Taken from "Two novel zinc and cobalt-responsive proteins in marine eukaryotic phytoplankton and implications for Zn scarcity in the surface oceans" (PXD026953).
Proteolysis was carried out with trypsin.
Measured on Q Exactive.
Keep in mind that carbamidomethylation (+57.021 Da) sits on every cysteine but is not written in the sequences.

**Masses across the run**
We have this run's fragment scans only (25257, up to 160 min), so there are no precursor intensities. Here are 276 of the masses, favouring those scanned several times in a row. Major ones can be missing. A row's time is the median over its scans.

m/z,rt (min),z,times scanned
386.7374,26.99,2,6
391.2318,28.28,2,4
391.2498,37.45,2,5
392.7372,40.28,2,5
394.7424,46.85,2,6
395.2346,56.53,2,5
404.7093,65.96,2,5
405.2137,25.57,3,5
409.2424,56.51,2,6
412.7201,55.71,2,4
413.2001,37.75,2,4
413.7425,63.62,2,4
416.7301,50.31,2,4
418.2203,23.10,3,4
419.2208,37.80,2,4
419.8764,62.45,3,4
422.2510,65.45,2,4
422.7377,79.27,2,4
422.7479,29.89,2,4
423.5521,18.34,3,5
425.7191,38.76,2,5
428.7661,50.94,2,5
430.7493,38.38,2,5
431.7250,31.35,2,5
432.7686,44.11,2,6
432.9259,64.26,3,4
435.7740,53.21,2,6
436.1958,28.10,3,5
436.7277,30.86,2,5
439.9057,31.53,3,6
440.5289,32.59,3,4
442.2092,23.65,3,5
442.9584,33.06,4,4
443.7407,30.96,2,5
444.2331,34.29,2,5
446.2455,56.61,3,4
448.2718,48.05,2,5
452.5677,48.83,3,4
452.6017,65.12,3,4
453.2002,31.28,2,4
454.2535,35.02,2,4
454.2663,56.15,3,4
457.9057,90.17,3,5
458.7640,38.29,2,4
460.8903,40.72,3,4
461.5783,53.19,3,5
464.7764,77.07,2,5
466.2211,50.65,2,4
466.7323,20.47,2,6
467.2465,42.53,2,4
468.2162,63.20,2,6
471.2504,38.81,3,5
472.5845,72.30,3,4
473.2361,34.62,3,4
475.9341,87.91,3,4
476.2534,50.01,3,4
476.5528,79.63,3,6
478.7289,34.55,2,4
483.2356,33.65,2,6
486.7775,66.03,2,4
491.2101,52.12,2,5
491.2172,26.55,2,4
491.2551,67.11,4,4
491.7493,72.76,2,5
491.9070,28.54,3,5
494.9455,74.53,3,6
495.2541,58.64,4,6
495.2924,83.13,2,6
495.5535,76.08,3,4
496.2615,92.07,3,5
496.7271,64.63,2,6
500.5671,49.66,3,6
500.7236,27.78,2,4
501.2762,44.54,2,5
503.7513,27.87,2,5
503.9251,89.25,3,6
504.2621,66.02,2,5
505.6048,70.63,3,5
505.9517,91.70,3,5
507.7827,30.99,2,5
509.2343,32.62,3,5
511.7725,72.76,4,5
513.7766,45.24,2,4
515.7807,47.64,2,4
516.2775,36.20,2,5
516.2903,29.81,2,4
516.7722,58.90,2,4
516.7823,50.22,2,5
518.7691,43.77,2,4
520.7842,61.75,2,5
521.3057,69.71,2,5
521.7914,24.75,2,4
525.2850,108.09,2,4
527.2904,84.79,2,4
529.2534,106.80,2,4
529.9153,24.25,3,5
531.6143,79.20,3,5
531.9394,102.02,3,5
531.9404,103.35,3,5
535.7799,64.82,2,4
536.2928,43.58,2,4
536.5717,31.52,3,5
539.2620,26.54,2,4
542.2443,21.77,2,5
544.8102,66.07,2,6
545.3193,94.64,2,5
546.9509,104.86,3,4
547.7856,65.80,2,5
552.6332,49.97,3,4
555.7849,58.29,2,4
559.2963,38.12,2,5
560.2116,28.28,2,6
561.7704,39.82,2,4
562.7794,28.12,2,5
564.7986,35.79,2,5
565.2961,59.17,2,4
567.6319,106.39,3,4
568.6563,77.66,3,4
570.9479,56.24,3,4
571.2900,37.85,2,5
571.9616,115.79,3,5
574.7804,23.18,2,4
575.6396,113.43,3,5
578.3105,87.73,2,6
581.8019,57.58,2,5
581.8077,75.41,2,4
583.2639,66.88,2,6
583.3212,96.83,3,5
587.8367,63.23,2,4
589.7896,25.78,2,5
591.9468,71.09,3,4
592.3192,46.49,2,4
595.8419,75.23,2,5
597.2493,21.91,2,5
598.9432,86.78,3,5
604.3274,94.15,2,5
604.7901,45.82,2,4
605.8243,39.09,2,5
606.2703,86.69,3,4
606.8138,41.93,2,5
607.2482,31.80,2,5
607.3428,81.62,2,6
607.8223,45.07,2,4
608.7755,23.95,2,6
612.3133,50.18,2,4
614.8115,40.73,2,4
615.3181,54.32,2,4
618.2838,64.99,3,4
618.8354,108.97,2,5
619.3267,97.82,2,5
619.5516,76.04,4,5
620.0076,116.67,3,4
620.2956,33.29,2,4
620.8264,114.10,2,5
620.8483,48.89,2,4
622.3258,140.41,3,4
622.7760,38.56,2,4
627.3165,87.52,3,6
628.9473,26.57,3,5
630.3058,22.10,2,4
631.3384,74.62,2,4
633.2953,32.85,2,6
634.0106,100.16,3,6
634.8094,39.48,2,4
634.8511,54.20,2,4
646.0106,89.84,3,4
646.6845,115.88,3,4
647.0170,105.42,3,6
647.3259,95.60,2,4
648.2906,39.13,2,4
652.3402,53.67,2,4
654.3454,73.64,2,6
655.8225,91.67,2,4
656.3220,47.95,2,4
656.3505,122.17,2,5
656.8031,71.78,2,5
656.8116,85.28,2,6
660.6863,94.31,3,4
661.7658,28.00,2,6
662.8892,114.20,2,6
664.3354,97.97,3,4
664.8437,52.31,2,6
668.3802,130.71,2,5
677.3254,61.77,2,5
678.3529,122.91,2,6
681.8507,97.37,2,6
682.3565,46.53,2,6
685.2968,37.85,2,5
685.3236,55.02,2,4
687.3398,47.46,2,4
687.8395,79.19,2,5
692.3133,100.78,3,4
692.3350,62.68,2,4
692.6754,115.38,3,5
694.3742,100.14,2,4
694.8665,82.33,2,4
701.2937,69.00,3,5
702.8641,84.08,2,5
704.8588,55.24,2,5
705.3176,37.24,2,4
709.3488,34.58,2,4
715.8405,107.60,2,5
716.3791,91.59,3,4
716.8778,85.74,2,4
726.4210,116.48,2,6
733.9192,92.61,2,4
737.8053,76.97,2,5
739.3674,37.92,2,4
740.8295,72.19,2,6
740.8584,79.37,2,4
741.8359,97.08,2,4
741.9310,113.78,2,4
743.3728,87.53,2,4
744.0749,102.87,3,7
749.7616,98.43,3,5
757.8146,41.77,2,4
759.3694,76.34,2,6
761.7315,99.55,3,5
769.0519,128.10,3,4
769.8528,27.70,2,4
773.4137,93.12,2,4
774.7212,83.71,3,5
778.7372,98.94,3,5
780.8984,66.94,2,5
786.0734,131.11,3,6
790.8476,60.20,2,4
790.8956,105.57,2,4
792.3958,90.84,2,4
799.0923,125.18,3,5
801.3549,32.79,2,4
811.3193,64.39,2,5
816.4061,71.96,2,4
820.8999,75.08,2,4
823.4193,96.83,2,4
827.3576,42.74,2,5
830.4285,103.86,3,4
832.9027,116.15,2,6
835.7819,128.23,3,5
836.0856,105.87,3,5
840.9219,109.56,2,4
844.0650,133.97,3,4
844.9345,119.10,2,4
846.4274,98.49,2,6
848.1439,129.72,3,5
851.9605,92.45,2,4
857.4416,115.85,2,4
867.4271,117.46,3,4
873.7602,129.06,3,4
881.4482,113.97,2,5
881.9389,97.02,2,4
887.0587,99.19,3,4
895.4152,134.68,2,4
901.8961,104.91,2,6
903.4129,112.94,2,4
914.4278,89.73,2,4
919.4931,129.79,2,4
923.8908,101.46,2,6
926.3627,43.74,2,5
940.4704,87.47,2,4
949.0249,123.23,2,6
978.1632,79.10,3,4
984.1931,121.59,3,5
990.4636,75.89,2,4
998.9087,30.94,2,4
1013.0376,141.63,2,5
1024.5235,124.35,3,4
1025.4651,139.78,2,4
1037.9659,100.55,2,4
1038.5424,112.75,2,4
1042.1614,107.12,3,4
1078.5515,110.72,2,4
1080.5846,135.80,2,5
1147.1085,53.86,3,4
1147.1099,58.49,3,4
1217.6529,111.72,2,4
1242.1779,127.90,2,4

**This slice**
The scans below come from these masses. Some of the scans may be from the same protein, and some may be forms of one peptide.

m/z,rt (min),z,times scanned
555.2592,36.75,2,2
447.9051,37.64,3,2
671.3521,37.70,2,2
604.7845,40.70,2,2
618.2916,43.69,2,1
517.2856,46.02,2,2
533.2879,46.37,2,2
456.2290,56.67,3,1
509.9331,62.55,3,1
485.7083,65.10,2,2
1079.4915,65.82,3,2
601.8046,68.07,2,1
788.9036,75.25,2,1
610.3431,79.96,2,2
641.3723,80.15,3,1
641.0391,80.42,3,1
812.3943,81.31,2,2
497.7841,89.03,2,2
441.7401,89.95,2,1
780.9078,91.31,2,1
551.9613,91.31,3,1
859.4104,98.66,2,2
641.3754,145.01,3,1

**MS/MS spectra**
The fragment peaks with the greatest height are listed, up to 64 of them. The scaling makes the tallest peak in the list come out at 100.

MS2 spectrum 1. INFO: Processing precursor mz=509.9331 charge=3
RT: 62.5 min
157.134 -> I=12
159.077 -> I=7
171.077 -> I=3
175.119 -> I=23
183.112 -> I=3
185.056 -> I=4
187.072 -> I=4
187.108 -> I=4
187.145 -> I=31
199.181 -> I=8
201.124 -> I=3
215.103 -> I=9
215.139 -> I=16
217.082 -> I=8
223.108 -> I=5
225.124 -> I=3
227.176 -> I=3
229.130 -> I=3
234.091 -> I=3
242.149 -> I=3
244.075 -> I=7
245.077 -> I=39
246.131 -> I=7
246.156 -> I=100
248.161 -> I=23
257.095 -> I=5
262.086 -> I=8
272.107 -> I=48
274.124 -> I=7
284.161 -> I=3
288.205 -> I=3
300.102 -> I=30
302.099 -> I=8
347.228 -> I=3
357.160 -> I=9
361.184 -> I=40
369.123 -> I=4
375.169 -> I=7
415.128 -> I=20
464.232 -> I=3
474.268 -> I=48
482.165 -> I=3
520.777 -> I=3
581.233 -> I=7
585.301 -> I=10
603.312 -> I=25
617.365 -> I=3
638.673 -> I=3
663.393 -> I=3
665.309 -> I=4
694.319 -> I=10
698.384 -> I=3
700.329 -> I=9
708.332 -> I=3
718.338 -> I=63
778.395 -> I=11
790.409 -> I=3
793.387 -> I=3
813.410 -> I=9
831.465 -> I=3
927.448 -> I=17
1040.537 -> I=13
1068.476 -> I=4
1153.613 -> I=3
Interpreted peaks: 248.16 y2 +TK | 347.23 y3 +V | 698.38 y6 +HDV | 813.41 y7 +D | 927.45 y8 +N | 464.23 y8(2+) | 1040.54 y9 +L | 520.78 y9(2+) | 1153.61 y10 +L | 274.12 b2 +LC | 375.17 b3 +T | 215.14 y4-NH3(2+) | 357.16 b3-H2O | 246.13 a2
Proposed peptides:
#1 LCTLLNDHDVVTK (prob. 99%)
From: Acyl-coenzyme A dehydrogenase (THAPS_269316, B5YP04, Thalassiosira pseudonana)

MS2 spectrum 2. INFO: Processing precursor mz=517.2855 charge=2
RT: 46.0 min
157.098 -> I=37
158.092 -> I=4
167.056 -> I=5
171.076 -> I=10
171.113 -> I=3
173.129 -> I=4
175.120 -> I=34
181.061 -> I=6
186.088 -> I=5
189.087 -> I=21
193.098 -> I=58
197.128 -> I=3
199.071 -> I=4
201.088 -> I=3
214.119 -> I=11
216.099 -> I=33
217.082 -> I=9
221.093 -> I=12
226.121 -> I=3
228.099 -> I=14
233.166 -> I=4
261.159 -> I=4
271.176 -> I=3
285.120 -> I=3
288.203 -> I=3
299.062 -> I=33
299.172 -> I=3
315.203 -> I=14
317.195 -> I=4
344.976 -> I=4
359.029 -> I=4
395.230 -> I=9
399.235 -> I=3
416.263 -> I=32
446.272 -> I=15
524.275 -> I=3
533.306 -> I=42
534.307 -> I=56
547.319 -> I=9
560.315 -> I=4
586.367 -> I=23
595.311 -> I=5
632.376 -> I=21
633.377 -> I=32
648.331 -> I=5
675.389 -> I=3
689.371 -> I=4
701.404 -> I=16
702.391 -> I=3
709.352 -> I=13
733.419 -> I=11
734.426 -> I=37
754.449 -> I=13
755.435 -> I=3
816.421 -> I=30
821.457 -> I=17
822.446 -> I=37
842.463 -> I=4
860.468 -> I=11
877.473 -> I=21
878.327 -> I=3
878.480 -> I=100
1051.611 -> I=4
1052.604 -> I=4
Interpreted peaks: 175.12 y1 +R | 288.20 y2 +I | 446.27 y4 +SA | 533.31 y5 +S | 632.38 y6 +V | 733.42 y7 +T | 877.47 y9 +GS | 157.10 b2 +GV | 214.12 b3 +G | 158.09 y1-NH3 | 271.18 y2-NH3
Proposed peptides:
#1 GVGSTVSSAIR (prob. 99%)
From: Acyl-coenzyme A dehydrogenase (THAPS_269316, B5YP04, Thalassiosira pseudonana)

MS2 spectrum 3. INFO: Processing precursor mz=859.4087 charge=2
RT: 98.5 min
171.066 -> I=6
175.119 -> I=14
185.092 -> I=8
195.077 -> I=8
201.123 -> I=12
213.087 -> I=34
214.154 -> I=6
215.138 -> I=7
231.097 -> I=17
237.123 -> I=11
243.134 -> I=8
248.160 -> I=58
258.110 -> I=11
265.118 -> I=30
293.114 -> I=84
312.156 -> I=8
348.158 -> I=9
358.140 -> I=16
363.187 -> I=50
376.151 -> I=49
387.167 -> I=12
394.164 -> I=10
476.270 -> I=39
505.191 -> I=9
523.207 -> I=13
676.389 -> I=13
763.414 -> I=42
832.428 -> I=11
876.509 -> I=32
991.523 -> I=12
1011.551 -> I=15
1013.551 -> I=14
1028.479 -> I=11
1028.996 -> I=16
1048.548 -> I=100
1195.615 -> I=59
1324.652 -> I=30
Interpreted peaks: 248.16 y2 +TK | 363.19 y3 +D | 476.27 y4 +I | 676.39 y6 +TV | 763.41 y7 +S | 876.51 y8 +L | 991.52 y9 +D | 1048.55 y10 +G | 1195.62 y11 +F | 1324.65 y12 +E | 231.10 b2 +ET | 394.16 b3 +Y | 523.21 b4 +E | 213.09 b2-H2O | 376.15 b3-H2O | 505.19 b4-H2O | 201.12 internal LS | 237.12 internal TY-CO | 265.12 internal TY | 293.11 internal YE
Proposed peptides:
#1 ETYEFGDLSTVIDTK (prob. 99%)
From: Uncharacterized protein (THAPSDRAFT_5456, B8C2Y9, Thalassiosira pseudonana)

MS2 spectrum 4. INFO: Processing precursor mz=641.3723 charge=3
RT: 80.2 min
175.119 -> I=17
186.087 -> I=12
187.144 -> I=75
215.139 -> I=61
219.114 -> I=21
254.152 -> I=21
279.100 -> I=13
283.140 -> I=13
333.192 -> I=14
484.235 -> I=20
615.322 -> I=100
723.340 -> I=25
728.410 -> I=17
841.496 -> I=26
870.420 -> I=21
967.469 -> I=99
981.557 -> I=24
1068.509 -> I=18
Interpreted peaks: 333.19 y2 +WK | 615.32 y5 +PGQ | 728.41 y6 +L | 841.50 y7 +L | 215.14 b2 +IT | 981.56 b9 | 187.14 a2 | 186.09 internal GQ | 283.14 internal PGQ
Proposed peptides:
#1 ITRPIQSGQVLLPGQWK isolated at M+1 (prob. 90%)
From: Uncharacterized protein (THAPSDRAFT_1137, B8BQ27, Thalassiosira pseudonana)

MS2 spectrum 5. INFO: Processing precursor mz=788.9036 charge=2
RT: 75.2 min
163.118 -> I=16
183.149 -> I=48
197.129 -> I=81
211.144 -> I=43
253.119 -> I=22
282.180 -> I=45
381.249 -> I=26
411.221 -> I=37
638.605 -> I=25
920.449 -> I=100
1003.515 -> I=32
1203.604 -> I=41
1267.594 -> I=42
Interpreted peaks: 920.45 y9 | 1267.59 y12 +AEF | 197.13 b2 +VP | 381.25 b4 +IA | 1003.52 y10-CH4SO | 1203.60 y12-CH4SO | 183.15 internal PI-CO | 211.14 internal PI | 282.18 internal PIA | 411.22 internal PIAE
Proposed peptides:
#1 VPIAEFGGIQEAM[Oxidation]AK (prob. 90%)
From: Acyl-coenzyme A dehydrogenase (THAPS_269316, B5YP04, Thalassiosira pseudonana)

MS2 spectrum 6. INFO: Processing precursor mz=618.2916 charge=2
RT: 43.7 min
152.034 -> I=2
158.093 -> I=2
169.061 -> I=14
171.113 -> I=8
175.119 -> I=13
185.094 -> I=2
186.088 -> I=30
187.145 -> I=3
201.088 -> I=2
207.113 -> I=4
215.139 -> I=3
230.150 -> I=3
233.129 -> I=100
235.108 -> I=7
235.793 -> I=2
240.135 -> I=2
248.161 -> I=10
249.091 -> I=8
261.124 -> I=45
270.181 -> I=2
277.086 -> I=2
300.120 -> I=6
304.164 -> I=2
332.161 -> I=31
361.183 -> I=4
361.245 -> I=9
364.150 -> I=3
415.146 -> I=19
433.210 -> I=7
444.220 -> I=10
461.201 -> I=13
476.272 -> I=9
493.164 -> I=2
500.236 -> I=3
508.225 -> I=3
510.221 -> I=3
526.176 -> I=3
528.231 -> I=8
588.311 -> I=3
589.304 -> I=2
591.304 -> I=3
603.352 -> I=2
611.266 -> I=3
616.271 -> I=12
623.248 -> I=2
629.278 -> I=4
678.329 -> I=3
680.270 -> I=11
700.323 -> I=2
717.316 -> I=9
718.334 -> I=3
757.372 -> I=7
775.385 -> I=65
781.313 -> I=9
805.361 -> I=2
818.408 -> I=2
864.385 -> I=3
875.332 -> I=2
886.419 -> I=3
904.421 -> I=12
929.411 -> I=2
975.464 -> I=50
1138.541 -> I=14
Interpreted peaks: 248.16 y2 +TK | 361.25 y3 +L | 476.27 y4 +D | 591.30 y5 +D | 678.33 y6 +S | 775.39 y7 +P | 904.42 y8 +E | 975.46 y9 +A | 261.12 b2 +PY | 332.16 b3 +A | 461.20 b4 +E | 230.15 y2-H2O | 757.37 y7-H2O | 886.42 y8-H2O | 233.13 a2 | 304.16 a3 | 433.21 a4 | 185.09 internal PS | 187.15 internal LT-CO | 201.09 internal AE | 207.11 internal YA-CO | 215.14 internal LT | 235.11 internal YA | 300.12 internal PSD | 364.15 internal YAE | 415.15 internal PSDD | 528.23 internal PSDDL | 629.28 internal PSDDLT
Proposed peptides:
#1 PYAEPSDDLTK (prob. 99%)
From: Acyl-coenzyme A dehydrogenase (THAPS_269316, B5YP04, Thalassiosira pseudonana)

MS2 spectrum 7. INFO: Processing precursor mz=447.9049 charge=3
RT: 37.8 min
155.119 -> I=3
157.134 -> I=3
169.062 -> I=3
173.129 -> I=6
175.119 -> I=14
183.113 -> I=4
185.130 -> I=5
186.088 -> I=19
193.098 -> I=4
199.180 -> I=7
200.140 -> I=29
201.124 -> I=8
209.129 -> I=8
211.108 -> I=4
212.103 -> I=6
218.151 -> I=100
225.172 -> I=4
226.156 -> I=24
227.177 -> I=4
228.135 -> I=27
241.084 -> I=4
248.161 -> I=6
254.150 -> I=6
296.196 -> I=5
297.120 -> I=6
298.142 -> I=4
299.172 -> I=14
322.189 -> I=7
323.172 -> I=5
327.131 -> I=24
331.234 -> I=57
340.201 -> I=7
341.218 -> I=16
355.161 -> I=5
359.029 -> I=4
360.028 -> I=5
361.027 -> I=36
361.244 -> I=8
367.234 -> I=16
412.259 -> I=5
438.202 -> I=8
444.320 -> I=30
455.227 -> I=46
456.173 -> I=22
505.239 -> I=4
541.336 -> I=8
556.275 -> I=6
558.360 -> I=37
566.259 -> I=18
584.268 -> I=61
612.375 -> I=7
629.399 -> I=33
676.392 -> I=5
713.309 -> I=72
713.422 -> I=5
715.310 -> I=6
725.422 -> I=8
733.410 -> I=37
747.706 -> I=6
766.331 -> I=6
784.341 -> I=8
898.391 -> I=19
Interpreted peaks: 218.15 y2 +AK | 331.23 y3 +I | 444.32 y4 +L | 558.36 y5 +N | 629.40 y6 +A | 226.16 b2 +KP | 340.20 b3 +N | 455.23 b4 +D | 584.27 b5 +E | 713.31 b6 +E | 784.34 b7 +A | 898.39 b8 +N | 200.14 y2-H2O | 201.12 y2-NH3 | 541.34 y5-NH3 | 612.38 y6-NH3 | 209.13 b2-NH3 | 322.19 b3-H2O | 323.17 b3-NH3 | 438.20 b4-NH3 | 566.26 b5-H2O | 766.33 b7-H2O | 556.28 a5 | 157.13 internal IA-CO | 185.13 internal IA | 186.09 internal AN | 199.18 internal LI-CO | 212.10 internal PN | 227.18 internal LI | 228.14 internal NL | 299.17 internal ANL | 327.13 internal PND | 341.22 internal NLI | 412.26 internal ANLI | 456.17 internal PNDE
Proposed peptides:
#1 KPNDEEANLIAK (prob. 99%)
From: Acyl-coenzyme A dehydrogenase (THAPS_269316, B5YP04, Thalassiosira pseudonana)

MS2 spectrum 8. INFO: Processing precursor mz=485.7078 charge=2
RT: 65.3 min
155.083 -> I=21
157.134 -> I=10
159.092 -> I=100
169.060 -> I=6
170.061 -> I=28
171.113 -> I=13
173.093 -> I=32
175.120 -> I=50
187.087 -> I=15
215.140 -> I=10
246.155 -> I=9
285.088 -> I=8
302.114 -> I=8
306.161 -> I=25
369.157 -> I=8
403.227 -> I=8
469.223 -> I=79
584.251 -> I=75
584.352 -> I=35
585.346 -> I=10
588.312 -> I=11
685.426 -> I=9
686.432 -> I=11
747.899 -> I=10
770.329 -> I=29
Interpreted peaks: 175.12 y1 +R | 306.16 y2 +M | 469.22 y3 +Y | 584.25 y4 +D | 770.33 y5 +W | 369.16 b3-H2O | 173.09 a2 | 302.11 internal WD | 159.09 imm(W)
Proposed peptides:
#1 EAWDYMR (prob. 95%)
From: Acyl-coenzyme A dehydrogenase (THAPS_269316, B5YP04, Thalassiosira pseudonana)

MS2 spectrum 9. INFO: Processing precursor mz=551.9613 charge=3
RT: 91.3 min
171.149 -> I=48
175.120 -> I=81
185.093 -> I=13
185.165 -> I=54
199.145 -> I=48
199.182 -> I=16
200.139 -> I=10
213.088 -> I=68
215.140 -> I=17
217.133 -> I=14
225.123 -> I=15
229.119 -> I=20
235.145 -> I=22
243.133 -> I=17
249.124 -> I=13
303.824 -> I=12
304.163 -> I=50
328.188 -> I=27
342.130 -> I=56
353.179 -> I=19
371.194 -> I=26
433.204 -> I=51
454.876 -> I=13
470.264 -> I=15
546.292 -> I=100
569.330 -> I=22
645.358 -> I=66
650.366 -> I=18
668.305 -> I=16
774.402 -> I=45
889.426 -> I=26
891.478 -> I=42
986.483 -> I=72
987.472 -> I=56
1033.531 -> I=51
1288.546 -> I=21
Interpreted peaks: 175.12 y1 +R | 304.16 y2 +E | 433.20 y3 +E | 546.29 y4 +L | 645.36 y5 +V | 774.40 y6 +E | 889.43 y7 +D | 986.48 y8 +P | 199.15 b2 +VV | 328.19 b3 +E | 569.33 b5 +LQ | 171.15 a2 | 185.09 internal PD-CO | 213.09 internal PD | 215.14 internal EL-CO | 225.12 internal EL-H2O | 229.12 internal VE | 243.13 internal EL | 342.13 internal PDE | 371.19 internal ELQ | 470.26 internal VELQ
Proposed peptides:
#1 VVELQVPDEVLEER (prob. 99%)
From: Adenylate kinase active site lid domain-containing protein (THAPSDRAFT_31809, B8BTZ3, Thalassiosira pseudonana)

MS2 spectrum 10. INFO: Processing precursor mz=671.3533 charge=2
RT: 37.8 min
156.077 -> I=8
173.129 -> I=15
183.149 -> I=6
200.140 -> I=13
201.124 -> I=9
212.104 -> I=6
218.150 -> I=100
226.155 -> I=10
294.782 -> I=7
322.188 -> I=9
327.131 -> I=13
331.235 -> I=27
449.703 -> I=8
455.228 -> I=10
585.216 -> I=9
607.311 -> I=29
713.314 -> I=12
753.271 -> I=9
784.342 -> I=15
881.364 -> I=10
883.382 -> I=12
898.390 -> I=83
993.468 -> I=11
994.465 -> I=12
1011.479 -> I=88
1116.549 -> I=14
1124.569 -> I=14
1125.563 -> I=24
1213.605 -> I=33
The same neutral mass as scan 7, in a different charge state and at about the same time. Recurring here: that scan's b2, b4, b6, b7, b8, y2 and y3.
Interpreted peaks: 218.15 y2 +AK | 331.24 y3 +I | 1116.55 y10 | 1213.61 y11 +P | 607.31 y11(2+) | 226.16 b2 +KP | 455.23 b4 +ND | 713.31 b6 +EE | 784.34 b7 +A | 898.39 b8 +N | 449.70 b8(2+) | 1011.48 b9 +L | 1124.57 b10 +I | 200.14 y2-H2O | 201.12 y2-NH3 | 322.19 b3-H2O | 881.36 b8-NH3 | 993.47 b9-H2O | 994.47 b9-NH3 | 212.10 internal PN | 327.13 internal PND | 585.22 internal PNDEE
Proposed peptides:
#1 KPNDEEANLIAK (prob. 99%)
From: Acyl-coenzyme A dehydrogenase (THAPS_269316, B5YP04, Thalassiosira pseudonana)

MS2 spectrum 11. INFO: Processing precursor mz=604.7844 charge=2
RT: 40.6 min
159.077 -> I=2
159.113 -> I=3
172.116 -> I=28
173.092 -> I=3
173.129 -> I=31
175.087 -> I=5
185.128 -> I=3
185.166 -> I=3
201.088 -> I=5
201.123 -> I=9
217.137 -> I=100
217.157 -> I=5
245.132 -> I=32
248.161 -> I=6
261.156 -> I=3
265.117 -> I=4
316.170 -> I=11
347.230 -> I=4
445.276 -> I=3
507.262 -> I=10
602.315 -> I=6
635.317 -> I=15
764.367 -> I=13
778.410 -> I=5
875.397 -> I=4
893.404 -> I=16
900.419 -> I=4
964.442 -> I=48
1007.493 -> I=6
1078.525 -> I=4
Interpreted peaks: 248.16 y2 +TK | 347.23 y3 +V | 507.26 y4 +C | 635.32 y6 +GA | 764.37 y7 +E | 893.40 y8 +E | 964.44 y9 +A | 245.13 b2 +ML | 316.17 b3 +A | 875.40 y8-H2O | 217.14 a2 | 173.09 internal AE-CO | 173.13 internal VT-CO | 185.13 internal LA | 201.09 internal AE | 201.12 internal VT
Proposed peptides:
#1 MLAEEGACVTK (prob. 99%)
From: Adenylate kinase active site lid domain-containing protein (THAPSDRAFT_31809, B8BTZ3, Thalassiosira pseudonana)

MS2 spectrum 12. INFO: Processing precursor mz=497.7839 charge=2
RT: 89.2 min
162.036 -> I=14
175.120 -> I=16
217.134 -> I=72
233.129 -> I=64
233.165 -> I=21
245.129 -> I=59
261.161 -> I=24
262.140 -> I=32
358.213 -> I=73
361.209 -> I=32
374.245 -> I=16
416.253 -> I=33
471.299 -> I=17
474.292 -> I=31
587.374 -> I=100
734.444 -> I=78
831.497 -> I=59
Interpreted peaks: 262.14 y2 +DK | 361.21 y3 +V | 474.29 y4 +L | 587.37 y5 +L | 734.44 y6 +F | 831.50 y7 +P | 416.25 y7(2+) | 233.13 a2 | 217.13 internal PF-CO | 233.17 internal FL-CO | 245.13 internal PF | 261.16 internal FL | 358.21 internal PFL | 374.25 internal FLL | 471.30 internal PFLL
Proposed peptides:
#1 YPFLLVDK (prob. 99%)
From: 3-hydroxyacyl-[acyl-carrier-protein] dehydratase (THAPSDRAFT_34681, B8C490, Thalassiosira pseudonana)

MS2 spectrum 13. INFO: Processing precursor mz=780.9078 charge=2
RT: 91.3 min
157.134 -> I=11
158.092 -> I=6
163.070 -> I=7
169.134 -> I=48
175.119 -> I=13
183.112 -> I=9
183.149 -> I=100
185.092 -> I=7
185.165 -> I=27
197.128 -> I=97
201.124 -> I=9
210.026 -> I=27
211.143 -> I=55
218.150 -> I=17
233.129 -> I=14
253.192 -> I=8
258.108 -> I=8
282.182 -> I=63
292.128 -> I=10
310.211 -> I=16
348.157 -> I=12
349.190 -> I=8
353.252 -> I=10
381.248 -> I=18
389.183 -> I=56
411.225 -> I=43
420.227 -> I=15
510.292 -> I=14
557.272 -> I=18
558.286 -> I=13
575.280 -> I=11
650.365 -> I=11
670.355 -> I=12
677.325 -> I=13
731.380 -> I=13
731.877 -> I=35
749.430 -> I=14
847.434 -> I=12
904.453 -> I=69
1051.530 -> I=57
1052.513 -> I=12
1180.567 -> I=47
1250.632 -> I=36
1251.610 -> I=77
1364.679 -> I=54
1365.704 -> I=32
Relative to scan 5, the neutral mass is about 15.99 Da lighter. The peaks in common include that scan's b2 and b4. Moved by the same mass: that scan's y9 to 904.45, y12 to 1251.61.
Interpreted peaks: 218.15 y2 +AK | 349.19 y3 +M | 420.23 y4 +A | 677.33 y6 +QE | 847.43 y8 +GI | 904.45 y9 +G | 1051.53 y10 +F | 1180.57 y11 +E | 1251.61 y12 +A | 1364.68 y13 +I | 731.38 y14(2+) +P | 197.13 b2 +VP | 310.21 b3 +I | 381.25 b4 +A | 510.29 b5 +E | 201.12 y2-NH3 | 169.13 a2 | 353.25 a4 | 183.15 internal PI-CO | 211.14 internal PI | 258.11 internal QE | 282.18 internal PIA | 348.16 internal AEF | 411.23 internal PIAE
Proposed peptides:
#1 VPIAEFGGIQEAMAK (prob. 99%)
From: Acyl-coenzyme A dehydrogenase (THAPS_269316, B5YP04, Thalassiosira pseudonana)

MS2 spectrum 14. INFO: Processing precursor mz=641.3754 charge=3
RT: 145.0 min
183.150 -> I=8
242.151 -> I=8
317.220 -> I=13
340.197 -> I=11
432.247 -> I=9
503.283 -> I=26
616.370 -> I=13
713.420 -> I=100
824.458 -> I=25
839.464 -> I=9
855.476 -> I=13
Interpreted peaks: 317.22 y3 +GLK | 432.25 y4 +D | 503.28 y5 +A | 616.37 y6 +L | 713.42 y7 +P | 855.48 b9 | 824.46 y8-NH3 | 242.15 internal LQ
Proposed peptides:
#1 GPNVIGFLGLLQPLADGLK (prob. 90%)
From: NADH-ubiquinone oxidoreductase chain 1 (nad1, Q3S291, Thalassiosira pseudonana)

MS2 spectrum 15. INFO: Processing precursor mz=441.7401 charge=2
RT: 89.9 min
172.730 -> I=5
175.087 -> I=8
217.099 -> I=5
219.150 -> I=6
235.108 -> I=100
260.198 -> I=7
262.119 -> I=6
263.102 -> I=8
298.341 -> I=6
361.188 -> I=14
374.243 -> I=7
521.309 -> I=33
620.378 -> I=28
Interpreted peaks: 260.20 y2 +LK | 374.24 y3 +N | 521.31 y4 +F | 620.38 y5 +V | 263.10 b2 +DF | 235.11 a2 | 262.12 internal FN | 361.19 internal VFN
Proposed peptides:
#1 DFVFNLK (prob. 90%)
From: protochlorophyllide reductase (THAPSDRAFT_270281, B8C1W6, Thalassiosira pseudonana)

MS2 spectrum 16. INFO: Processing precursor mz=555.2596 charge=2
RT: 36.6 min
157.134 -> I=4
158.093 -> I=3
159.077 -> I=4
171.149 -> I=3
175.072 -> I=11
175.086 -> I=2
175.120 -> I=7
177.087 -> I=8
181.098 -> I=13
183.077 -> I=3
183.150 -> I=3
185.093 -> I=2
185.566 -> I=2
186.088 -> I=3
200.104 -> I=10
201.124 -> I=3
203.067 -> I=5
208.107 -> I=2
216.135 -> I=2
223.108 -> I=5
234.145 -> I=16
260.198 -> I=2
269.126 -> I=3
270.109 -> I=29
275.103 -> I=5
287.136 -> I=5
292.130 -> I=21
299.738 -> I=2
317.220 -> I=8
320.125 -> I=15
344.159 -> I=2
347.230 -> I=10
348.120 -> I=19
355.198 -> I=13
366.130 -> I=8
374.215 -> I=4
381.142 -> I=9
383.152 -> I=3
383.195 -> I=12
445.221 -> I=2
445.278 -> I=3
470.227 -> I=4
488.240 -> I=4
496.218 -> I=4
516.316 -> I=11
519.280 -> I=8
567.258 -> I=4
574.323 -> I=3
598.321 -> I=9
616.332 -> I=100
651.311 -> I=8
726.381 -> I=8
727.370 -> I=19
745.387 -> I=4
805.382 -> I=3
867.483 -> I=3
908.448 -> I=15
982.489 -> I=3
Interpreted peaks: 234.15 y2 +SK | 347.23 y3 +L | 519.28 y5 +GD | 616.33 y6 +P | 203.07 b2 +DS | 366.13 b3 +Y | 216.14 y2-H2O | 598.32 y6-H2O | 726.38 y7-H2O | 727.37 y7-NH3 | 348.12 b3-H2O | 175.07 a2 | 201.12 internal LS | 270.11 internal PGD | 292.13 internal YQ | 383.20 internal PGDL | 470.23 internal PGDLS
Proposed peptides:
#1 DSYQPGDLSK (prob. 99%)
From: Uncharacterized protein (THAPSDRAFT_5456, B8C2Y9, Thalassiosira pseudonana)

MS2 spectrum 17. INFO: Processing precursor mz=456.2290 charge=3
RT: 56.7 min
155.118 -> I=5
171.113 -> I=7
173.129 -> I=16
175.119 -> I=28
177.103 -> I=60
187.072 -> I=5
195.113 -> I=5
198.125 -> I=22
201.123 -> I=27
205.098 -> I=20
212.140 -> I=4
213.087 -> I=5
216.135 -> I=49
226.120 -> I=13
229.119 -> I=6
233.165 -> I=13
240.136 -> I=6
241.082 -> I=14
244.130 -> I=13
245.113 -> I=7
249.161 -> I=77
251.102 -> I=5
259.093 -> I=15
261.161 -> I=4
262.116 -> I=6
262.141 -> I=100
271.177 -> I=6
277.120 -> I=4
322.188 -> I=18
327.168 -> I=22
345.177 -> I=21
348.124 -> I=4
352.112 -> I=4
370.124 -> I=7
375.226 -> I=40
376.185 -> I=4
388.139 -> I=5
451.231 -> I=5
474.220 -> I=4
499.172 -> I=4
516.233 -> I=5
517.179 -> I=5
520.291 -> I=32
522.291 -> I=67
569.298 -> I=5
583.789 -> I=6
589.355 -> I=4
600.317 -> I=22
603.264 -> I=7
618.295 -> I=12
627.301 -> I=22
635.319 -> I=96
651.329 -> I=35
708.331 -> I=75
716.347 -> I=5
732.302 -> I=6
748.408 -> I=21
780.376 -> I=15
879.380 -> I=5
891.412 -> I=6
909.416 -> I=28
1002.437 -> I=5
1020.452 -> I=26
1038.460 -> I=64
Interpreted peaks: 262.14 y2 +DK | 375.23 y3 +L | 522.29 y4 +F | 651.33 y5 +E | 780.38 y6 +E | 909.42 y7 +E | 1038.46 y8 +E | 583.79 y9(2+) +K | 627.30 y10(2+) +S | 201.12 b2 +LS | 716.35 b6 | 244.13 y2-H2O | 245.11 y2-NH3 | 891.41 y7-H2O | 1020.45 y8-H2O | 618.30 y10-H2O(2+) | 569.30 b5-H2O | 173.13 a2 | 327.17 internal SKE-H2O | 345.18 internal SKE | 376.19 internal FLD | 474.22 internal SKEE | 516.23 internal KEEE | 517.18 internal EEEE
Proposed peptides:
#1 LSKEEEEFLDK (prob. 99%)
From: Acyl-coenzyme A dehydrogenase (THAPS_269316, B5YP04, Thalassiosira pseudonana)

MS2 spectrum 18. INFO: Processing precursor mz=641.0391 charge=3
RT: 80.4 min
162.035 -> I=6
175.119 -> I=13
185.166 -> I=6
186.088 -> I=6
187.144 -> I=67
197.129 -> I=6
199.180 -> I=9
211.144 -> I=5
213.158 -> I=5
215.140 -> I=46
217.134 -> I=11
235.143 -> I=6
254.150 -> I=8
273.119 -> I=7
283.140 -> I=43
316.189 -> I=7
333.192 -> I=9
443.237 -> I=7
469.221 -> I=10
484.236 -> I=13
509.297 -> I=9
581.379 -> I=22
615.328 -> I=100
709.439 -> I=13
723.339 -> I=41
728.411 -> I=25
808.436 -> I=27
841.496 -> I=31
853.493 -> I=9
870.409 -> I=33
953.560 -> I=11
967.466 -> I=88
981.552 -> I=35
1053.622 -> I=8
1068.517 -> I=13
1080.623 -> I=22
Interpreted peaks: 333.19 y2 +WK | 615.33 y5 +PGQ | 728.41 y6 +L | 841.50 y7 +L | 215.14 b2 +IT | 581.38 b5 +RPI | 709.44 b6 +Q | 853.49 b8 +SG | 981.55 b9 +Q | 1080.62 b10 +V | 197.13 b2-H2O | 187.14 a2 | 953.56 a9 | 186.09 internal GQ | 211.14 internal PI | 273.12 internal QSG | 283.14 internal PGQ | 469.22 internal PGQW
Proposed peptides:
#1 ITRPIQSGQVLLPGQWK (prob. 99%)
From: Uncharacterized protein (THAPSDRAFT_1137, B8BQ27, Thalassiosira pseudonana)

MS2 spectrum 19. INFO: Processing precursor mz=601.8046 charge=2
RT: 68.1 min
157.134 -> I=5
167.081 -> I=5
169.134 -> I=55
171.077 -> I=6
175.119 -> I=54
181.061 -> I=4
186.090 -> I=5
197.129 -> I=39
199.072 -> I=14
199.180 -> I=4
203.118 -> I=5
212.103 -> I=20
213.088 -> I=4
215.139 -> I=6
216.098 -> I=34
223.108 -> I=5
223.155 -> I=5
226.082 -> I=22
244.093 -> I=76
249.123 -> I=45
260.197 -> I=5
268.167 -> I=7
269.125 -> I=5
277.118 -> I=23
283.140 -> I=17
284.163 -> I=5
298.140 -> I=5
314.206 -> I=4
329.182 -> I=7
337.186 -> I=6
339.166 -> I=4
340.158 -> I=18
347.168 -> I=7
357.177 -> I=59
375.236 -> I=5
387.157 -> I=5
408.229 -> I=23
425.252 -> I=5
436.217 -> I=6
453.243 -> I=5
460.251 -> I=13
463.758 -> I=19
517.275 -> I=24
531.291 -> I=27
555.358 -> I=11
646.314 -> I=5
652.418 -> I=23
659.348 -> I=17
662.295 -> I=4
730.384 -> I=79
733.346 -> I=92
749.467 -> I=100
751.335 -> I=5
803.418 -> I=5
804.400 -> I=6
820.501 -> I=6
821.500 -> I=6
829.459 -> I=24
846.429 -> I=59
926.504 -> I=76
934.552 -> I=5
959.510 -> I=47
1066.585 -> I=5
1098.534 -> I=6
Interpreted peaks: 175.12 y1 +R | 517.28 y4 +LND | 646.31 y5 +E | 733.35 y6 +S | 846.43 y7 +I | 959.51 y8 +L | 244.09 b2 +NE | 357.18 b3 +L | 226.08 b2-H2O | 339.17 b3-H2O | 216.10 a2 | 329.18 a3 | 314.21 internal LIS
Proposed peptides:
#1 NELISELNDR (prob. 99%)
From: Uncharacterized protein (THAPSDRAFT_24363, B8LC37, Thalassiosira pseudonana)

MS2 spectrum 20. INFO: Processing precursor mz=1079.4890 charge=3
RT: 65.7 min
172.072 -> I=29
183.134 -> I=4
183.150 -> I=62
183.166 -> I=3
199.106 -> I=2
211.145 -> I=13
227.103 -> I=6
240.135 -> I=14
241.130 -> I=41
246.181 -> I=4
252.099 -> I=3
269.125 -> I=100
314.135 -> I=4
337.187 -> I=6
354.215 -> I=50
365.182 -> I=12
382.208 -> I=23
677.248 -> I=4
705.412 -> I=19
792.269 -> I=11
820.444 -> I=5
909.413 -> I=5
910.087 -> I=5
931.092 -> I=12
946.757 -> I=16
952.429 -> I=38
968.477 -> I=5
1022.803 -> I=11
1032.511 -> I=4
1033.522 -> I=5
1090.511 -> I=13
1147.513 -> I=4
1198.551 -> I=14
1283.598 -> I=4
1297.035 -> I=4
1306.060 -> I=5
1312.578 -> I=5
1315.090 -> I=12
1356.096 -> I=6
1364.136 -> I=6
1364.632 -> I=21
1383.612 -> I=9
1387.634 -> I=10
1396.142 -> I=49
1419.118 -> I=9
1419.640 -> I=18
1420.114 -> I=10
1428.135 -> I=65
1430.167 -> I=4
Interpreted peaks: 246.18 y2 +VK | 705.41 y7 | 820.44 y8 +D | 1032.51 y10 +PD | 1147.51 y21(2+) | 1315.09 y24(2+) +SM[Oxidation]T | 1428.14 y26(2+) +PE | 172.07 b2 +GN | 269.13 b3 +P | 382.21 b4 +I | 1396.14 y26-CH4SO(2+) | 1419.12 y26-H2O(2+) | 252.10 b3-NH3 | 365.18 b4-NH3 | 241.13 a3 | 354.22 a4 | 183.15 internal PI-CO | 211.15 internal PI | 227.10 internal PE | 314.14 internal PES | 677.25 internal PESM[Oxidation]TD | 1033.52 y10 iso1
Proposed peptides:
#1 GNPIPESM[Oxidation]TDDETGEALM[Oxidation]QRPDDTSSALVK (prob. 90%)
From: Adenylate kinase active site lid domain-containing protein (THAPSDRAFT_31809, B8BTZ3, Thalassiosira pseudonana)

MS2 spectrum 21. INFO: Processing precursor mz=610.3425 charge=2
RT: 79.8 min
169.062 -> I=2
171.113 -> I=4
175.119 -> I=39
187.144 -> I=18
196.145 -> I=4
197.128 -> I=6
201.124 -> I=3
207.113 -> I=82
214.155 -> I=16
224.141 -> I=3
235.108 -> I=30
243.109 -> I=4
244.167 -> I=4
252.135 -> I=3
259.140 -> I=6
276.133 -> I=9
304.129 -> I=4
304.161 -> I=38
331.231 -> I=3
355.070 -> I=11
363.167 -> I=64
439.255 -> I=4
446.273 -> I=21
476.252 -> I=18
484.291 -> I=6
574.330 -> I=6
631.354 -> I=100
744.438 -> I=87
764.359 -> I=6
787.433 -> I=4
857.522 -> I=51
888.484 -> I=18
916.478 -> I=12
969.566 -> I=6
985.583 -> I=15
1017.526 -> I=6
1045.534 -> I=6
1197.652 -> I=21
Interpreted peaks: 175.12 y1 +R | 446.27 y4 +GLT | 574.33 y5 +Q | 631.35 y6 +G | 744.44 y7 +I | 857.52 y8 +I | 985.58 y9 +Q | 235.11 b2 +SF | 363.17 b3 +Q | 476.25 b4 +I | 259.14 y2-NH3 | 484.29 y9-H2O(2+) | 207.11 a2 | 171.11 internal IG | 243.11 internal GQG | 276.13 internal FQ
Proposed peptides:
#1 SFQIIGQGLTR (prob. 99%)
From: Acyl-coenzyme A dehydrogenase (THAPS_269316, B5YP04, Thalassiosira pseudonana)

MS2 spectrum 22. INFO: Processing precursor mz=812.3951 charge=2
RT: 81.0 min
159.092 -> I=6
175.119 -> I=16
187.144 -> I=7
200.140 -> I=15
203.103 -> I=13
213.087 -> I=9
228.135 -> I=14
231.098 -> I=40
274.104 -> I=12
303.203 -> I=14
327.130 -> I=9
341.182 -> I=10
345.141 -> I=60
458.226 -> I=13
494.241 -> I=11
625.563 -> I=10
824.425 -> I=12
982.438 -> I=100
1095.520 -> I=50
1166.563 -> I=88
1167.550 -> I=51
Interpreted peaks: 175.12 y1 +R | 494.24 y4 +GFD | 982.44 y9 | 1095.52 y10 +L | 1166.56 y11 +A | 231.10 b2 +TE | 345.14 b3 +N | 458.23 b4 +I | 213.09 b2-H2O | 327.13 b3-H2O | 203.10 a2 | 200.14 internal NI-CO | 228.14 internal NI
Proposed peptides:
#1 TENIALGCGTIGFDR (prob. 99%)
From: Acyl-coenzyme A dehydrogenase (THAPS_269316, B5YP04, Thalassiosira pseudonana)

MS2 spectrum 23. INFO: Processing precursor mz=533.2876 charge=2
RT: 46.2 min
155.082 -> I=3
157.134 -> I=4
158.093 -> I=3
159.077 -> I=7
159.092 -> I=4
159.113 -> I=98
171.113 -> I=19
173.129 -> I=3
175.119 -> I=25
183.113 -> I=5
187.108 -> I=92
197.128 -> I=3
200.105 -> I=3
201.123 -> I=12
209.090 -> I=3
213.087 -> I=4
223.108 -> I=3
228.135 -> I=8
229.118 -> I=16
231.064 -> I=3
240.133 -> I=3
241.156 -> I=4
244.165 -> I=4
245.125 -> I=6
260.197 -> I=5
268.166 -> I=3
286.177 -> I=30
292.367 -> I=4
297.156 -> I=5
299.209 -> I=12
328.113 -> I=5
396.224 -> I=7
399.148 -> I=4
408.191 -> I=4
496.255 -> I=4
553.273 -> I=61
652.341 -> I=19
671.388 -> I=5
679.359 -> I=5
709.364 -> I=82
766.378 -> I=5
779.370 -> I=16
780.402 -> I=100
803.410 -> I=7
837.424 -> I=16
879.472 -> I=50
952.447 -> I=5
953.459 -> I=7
Interpreted peaks: 175.12 y1 +R | 496.26 y4 +AYS | 553.27 y5 +G | 652.34 y6 +V | 709.36 y7 +G | 780.40 y8 +A | 879.47 y9 +V | 187.11 b2 +SV | 286.18 b3 +V | 158.09 y1-NH3 | 245.13 y2-NH3 | 408.19 y3-NH3 | 268.17 b3-H2O | 396.22 b5-H2O | 159.11 a2 | 171.11 internal VA | 228.14 internal VAG
Proposed peptides:
#1 SVVAGVGAYSR (prob. 99%)
From: Acyl-coenzyme A dehydrogenase (THAPS_269316, B5YP04, Thalassiosira pseudonana)

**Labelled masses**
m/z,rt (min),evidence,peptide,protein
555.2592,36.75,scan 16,DSYQPGDLSK,Uncharacterized protein (B8C2Y9)
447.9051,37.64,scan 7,KPNDEEANLIAK,Acyl-coenzyme A dehydrogenase (B5YP04)
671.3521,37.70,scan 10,KPNDEEANLIAK,Acyl-coenzyme A dehydrogenase (B5YP04)
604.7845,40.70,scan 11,MLAEEGACVTK,Adenylate kinase active site lid domain-containing protein (B8BTZ3)
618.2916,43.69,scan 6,PYAEPSDDLTK,Acyl-coenzyme A dehydrogenase (B5YP04)
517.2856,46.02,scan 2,GVGSTVSSAIR,Acyl-coenzyme A dehydrogenase (B5YP04)
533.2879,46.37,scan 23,SVVAGVGAYSR,Acyl-coenzyme A dehydrogenase (B5YP04)
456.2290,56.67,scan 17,LSKEEEEFLDK,Acyl-coenzyme A dehydrogenase (B5YP04)
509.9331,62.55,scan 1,LCTLLNDHDVVTK,Acyl-coenzyme A dehydrogenase (B5YP04)
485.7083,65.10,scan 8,EAWDYMR,Acyl-coenzyme A dehydrogenase (B5YP04)
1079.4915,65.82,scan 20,GNPIPESM[Oxidation]TDDETGEALM[Oxidation]QRPDDTSSALVK,Adenylate kinase active site lid domain-containing protein (B8BTZ3)
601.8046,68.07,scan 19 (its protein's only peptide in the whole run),NELISELNDR,Uncharacterized protein (B8LC37) (rests on one peptide)
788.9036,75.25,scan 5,VPIAEFGGIQEAM[Oxidation]AK,Acyl-coenzyme A dehydrogenase (B5YP04)
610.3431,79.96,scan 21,SFQIIGQGLTR,Acyl-coenzyme A dehydrogenase (B5YP04)
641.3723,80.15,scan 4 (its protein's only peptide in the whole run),ITRPIQSGQVLLPGQWK isolated at M+1,Uncharacterized protein (B8BQ27) (rests on one peptide)
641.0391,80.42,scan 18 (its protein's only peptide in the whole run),ITRPIQSGQVLLPGQWK,Uncharacterized protein (B8BQ27) (rests on one peptide)
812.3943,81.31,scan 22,TENIALGCGTIGFDR,Acyl-coenzyme A dehydrogenase (B5YP04)
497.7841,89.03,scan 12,YPFLLVDK,3-hydroxyacyl-[acyl-carrier-protein] dehydratase (B8C490)
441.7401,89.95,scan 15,DFVFNLK,protochlorophyllide reductase (B8C1W6)
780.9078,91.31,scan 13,VPIAEFGGIQEAMAK,Acyl-coenzyme A dehydrogenase (B5YP04)
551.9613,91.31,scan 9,VVELQVPDEVLEER,Adenylate kinase active site lid domain-containing protein (B8BTZ3)
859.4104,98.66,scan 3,ETYEFGDLSTVIDTK,Uncharacterized protein (B8C2Y9)
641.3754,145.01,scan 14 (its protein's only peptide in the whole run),GPNVIGFLGLLQPLADGLK,nad1 (rests on one peptide)

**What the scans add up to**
- Scans 1, 2, 5, 6, 7, 8, 10, 13, 17, 21, 22 and 23: 10 peptides of Acyl-coenzyme A dehydrogenase (THAPS_269316, B5YP04, Thalassiosira pseudonana). These scans cover residues 66-80, 100-110, 115-127, 133-139, 366-376, 383-397, 483-493, 541-551, 678-688 and 745-756 of its 806 residues.
- Scans 3 and 16: 2 peptides of Uncharacterized protein (THAPSDRAFT_5456, B8C2Y9, Thalassiosira pseudonana). These scans cover residues 181-195 and 207-216 of its 273 residues.
- Scans 9, 11 and 20: 3 peptides of Adenylate kinase active site lid domain-containing protein (THAPSDRAFT_31809, B8BTZ3, Thalassiosira pseudonana). These scans cover residues 97-121 and 151-180 of its 227 residues.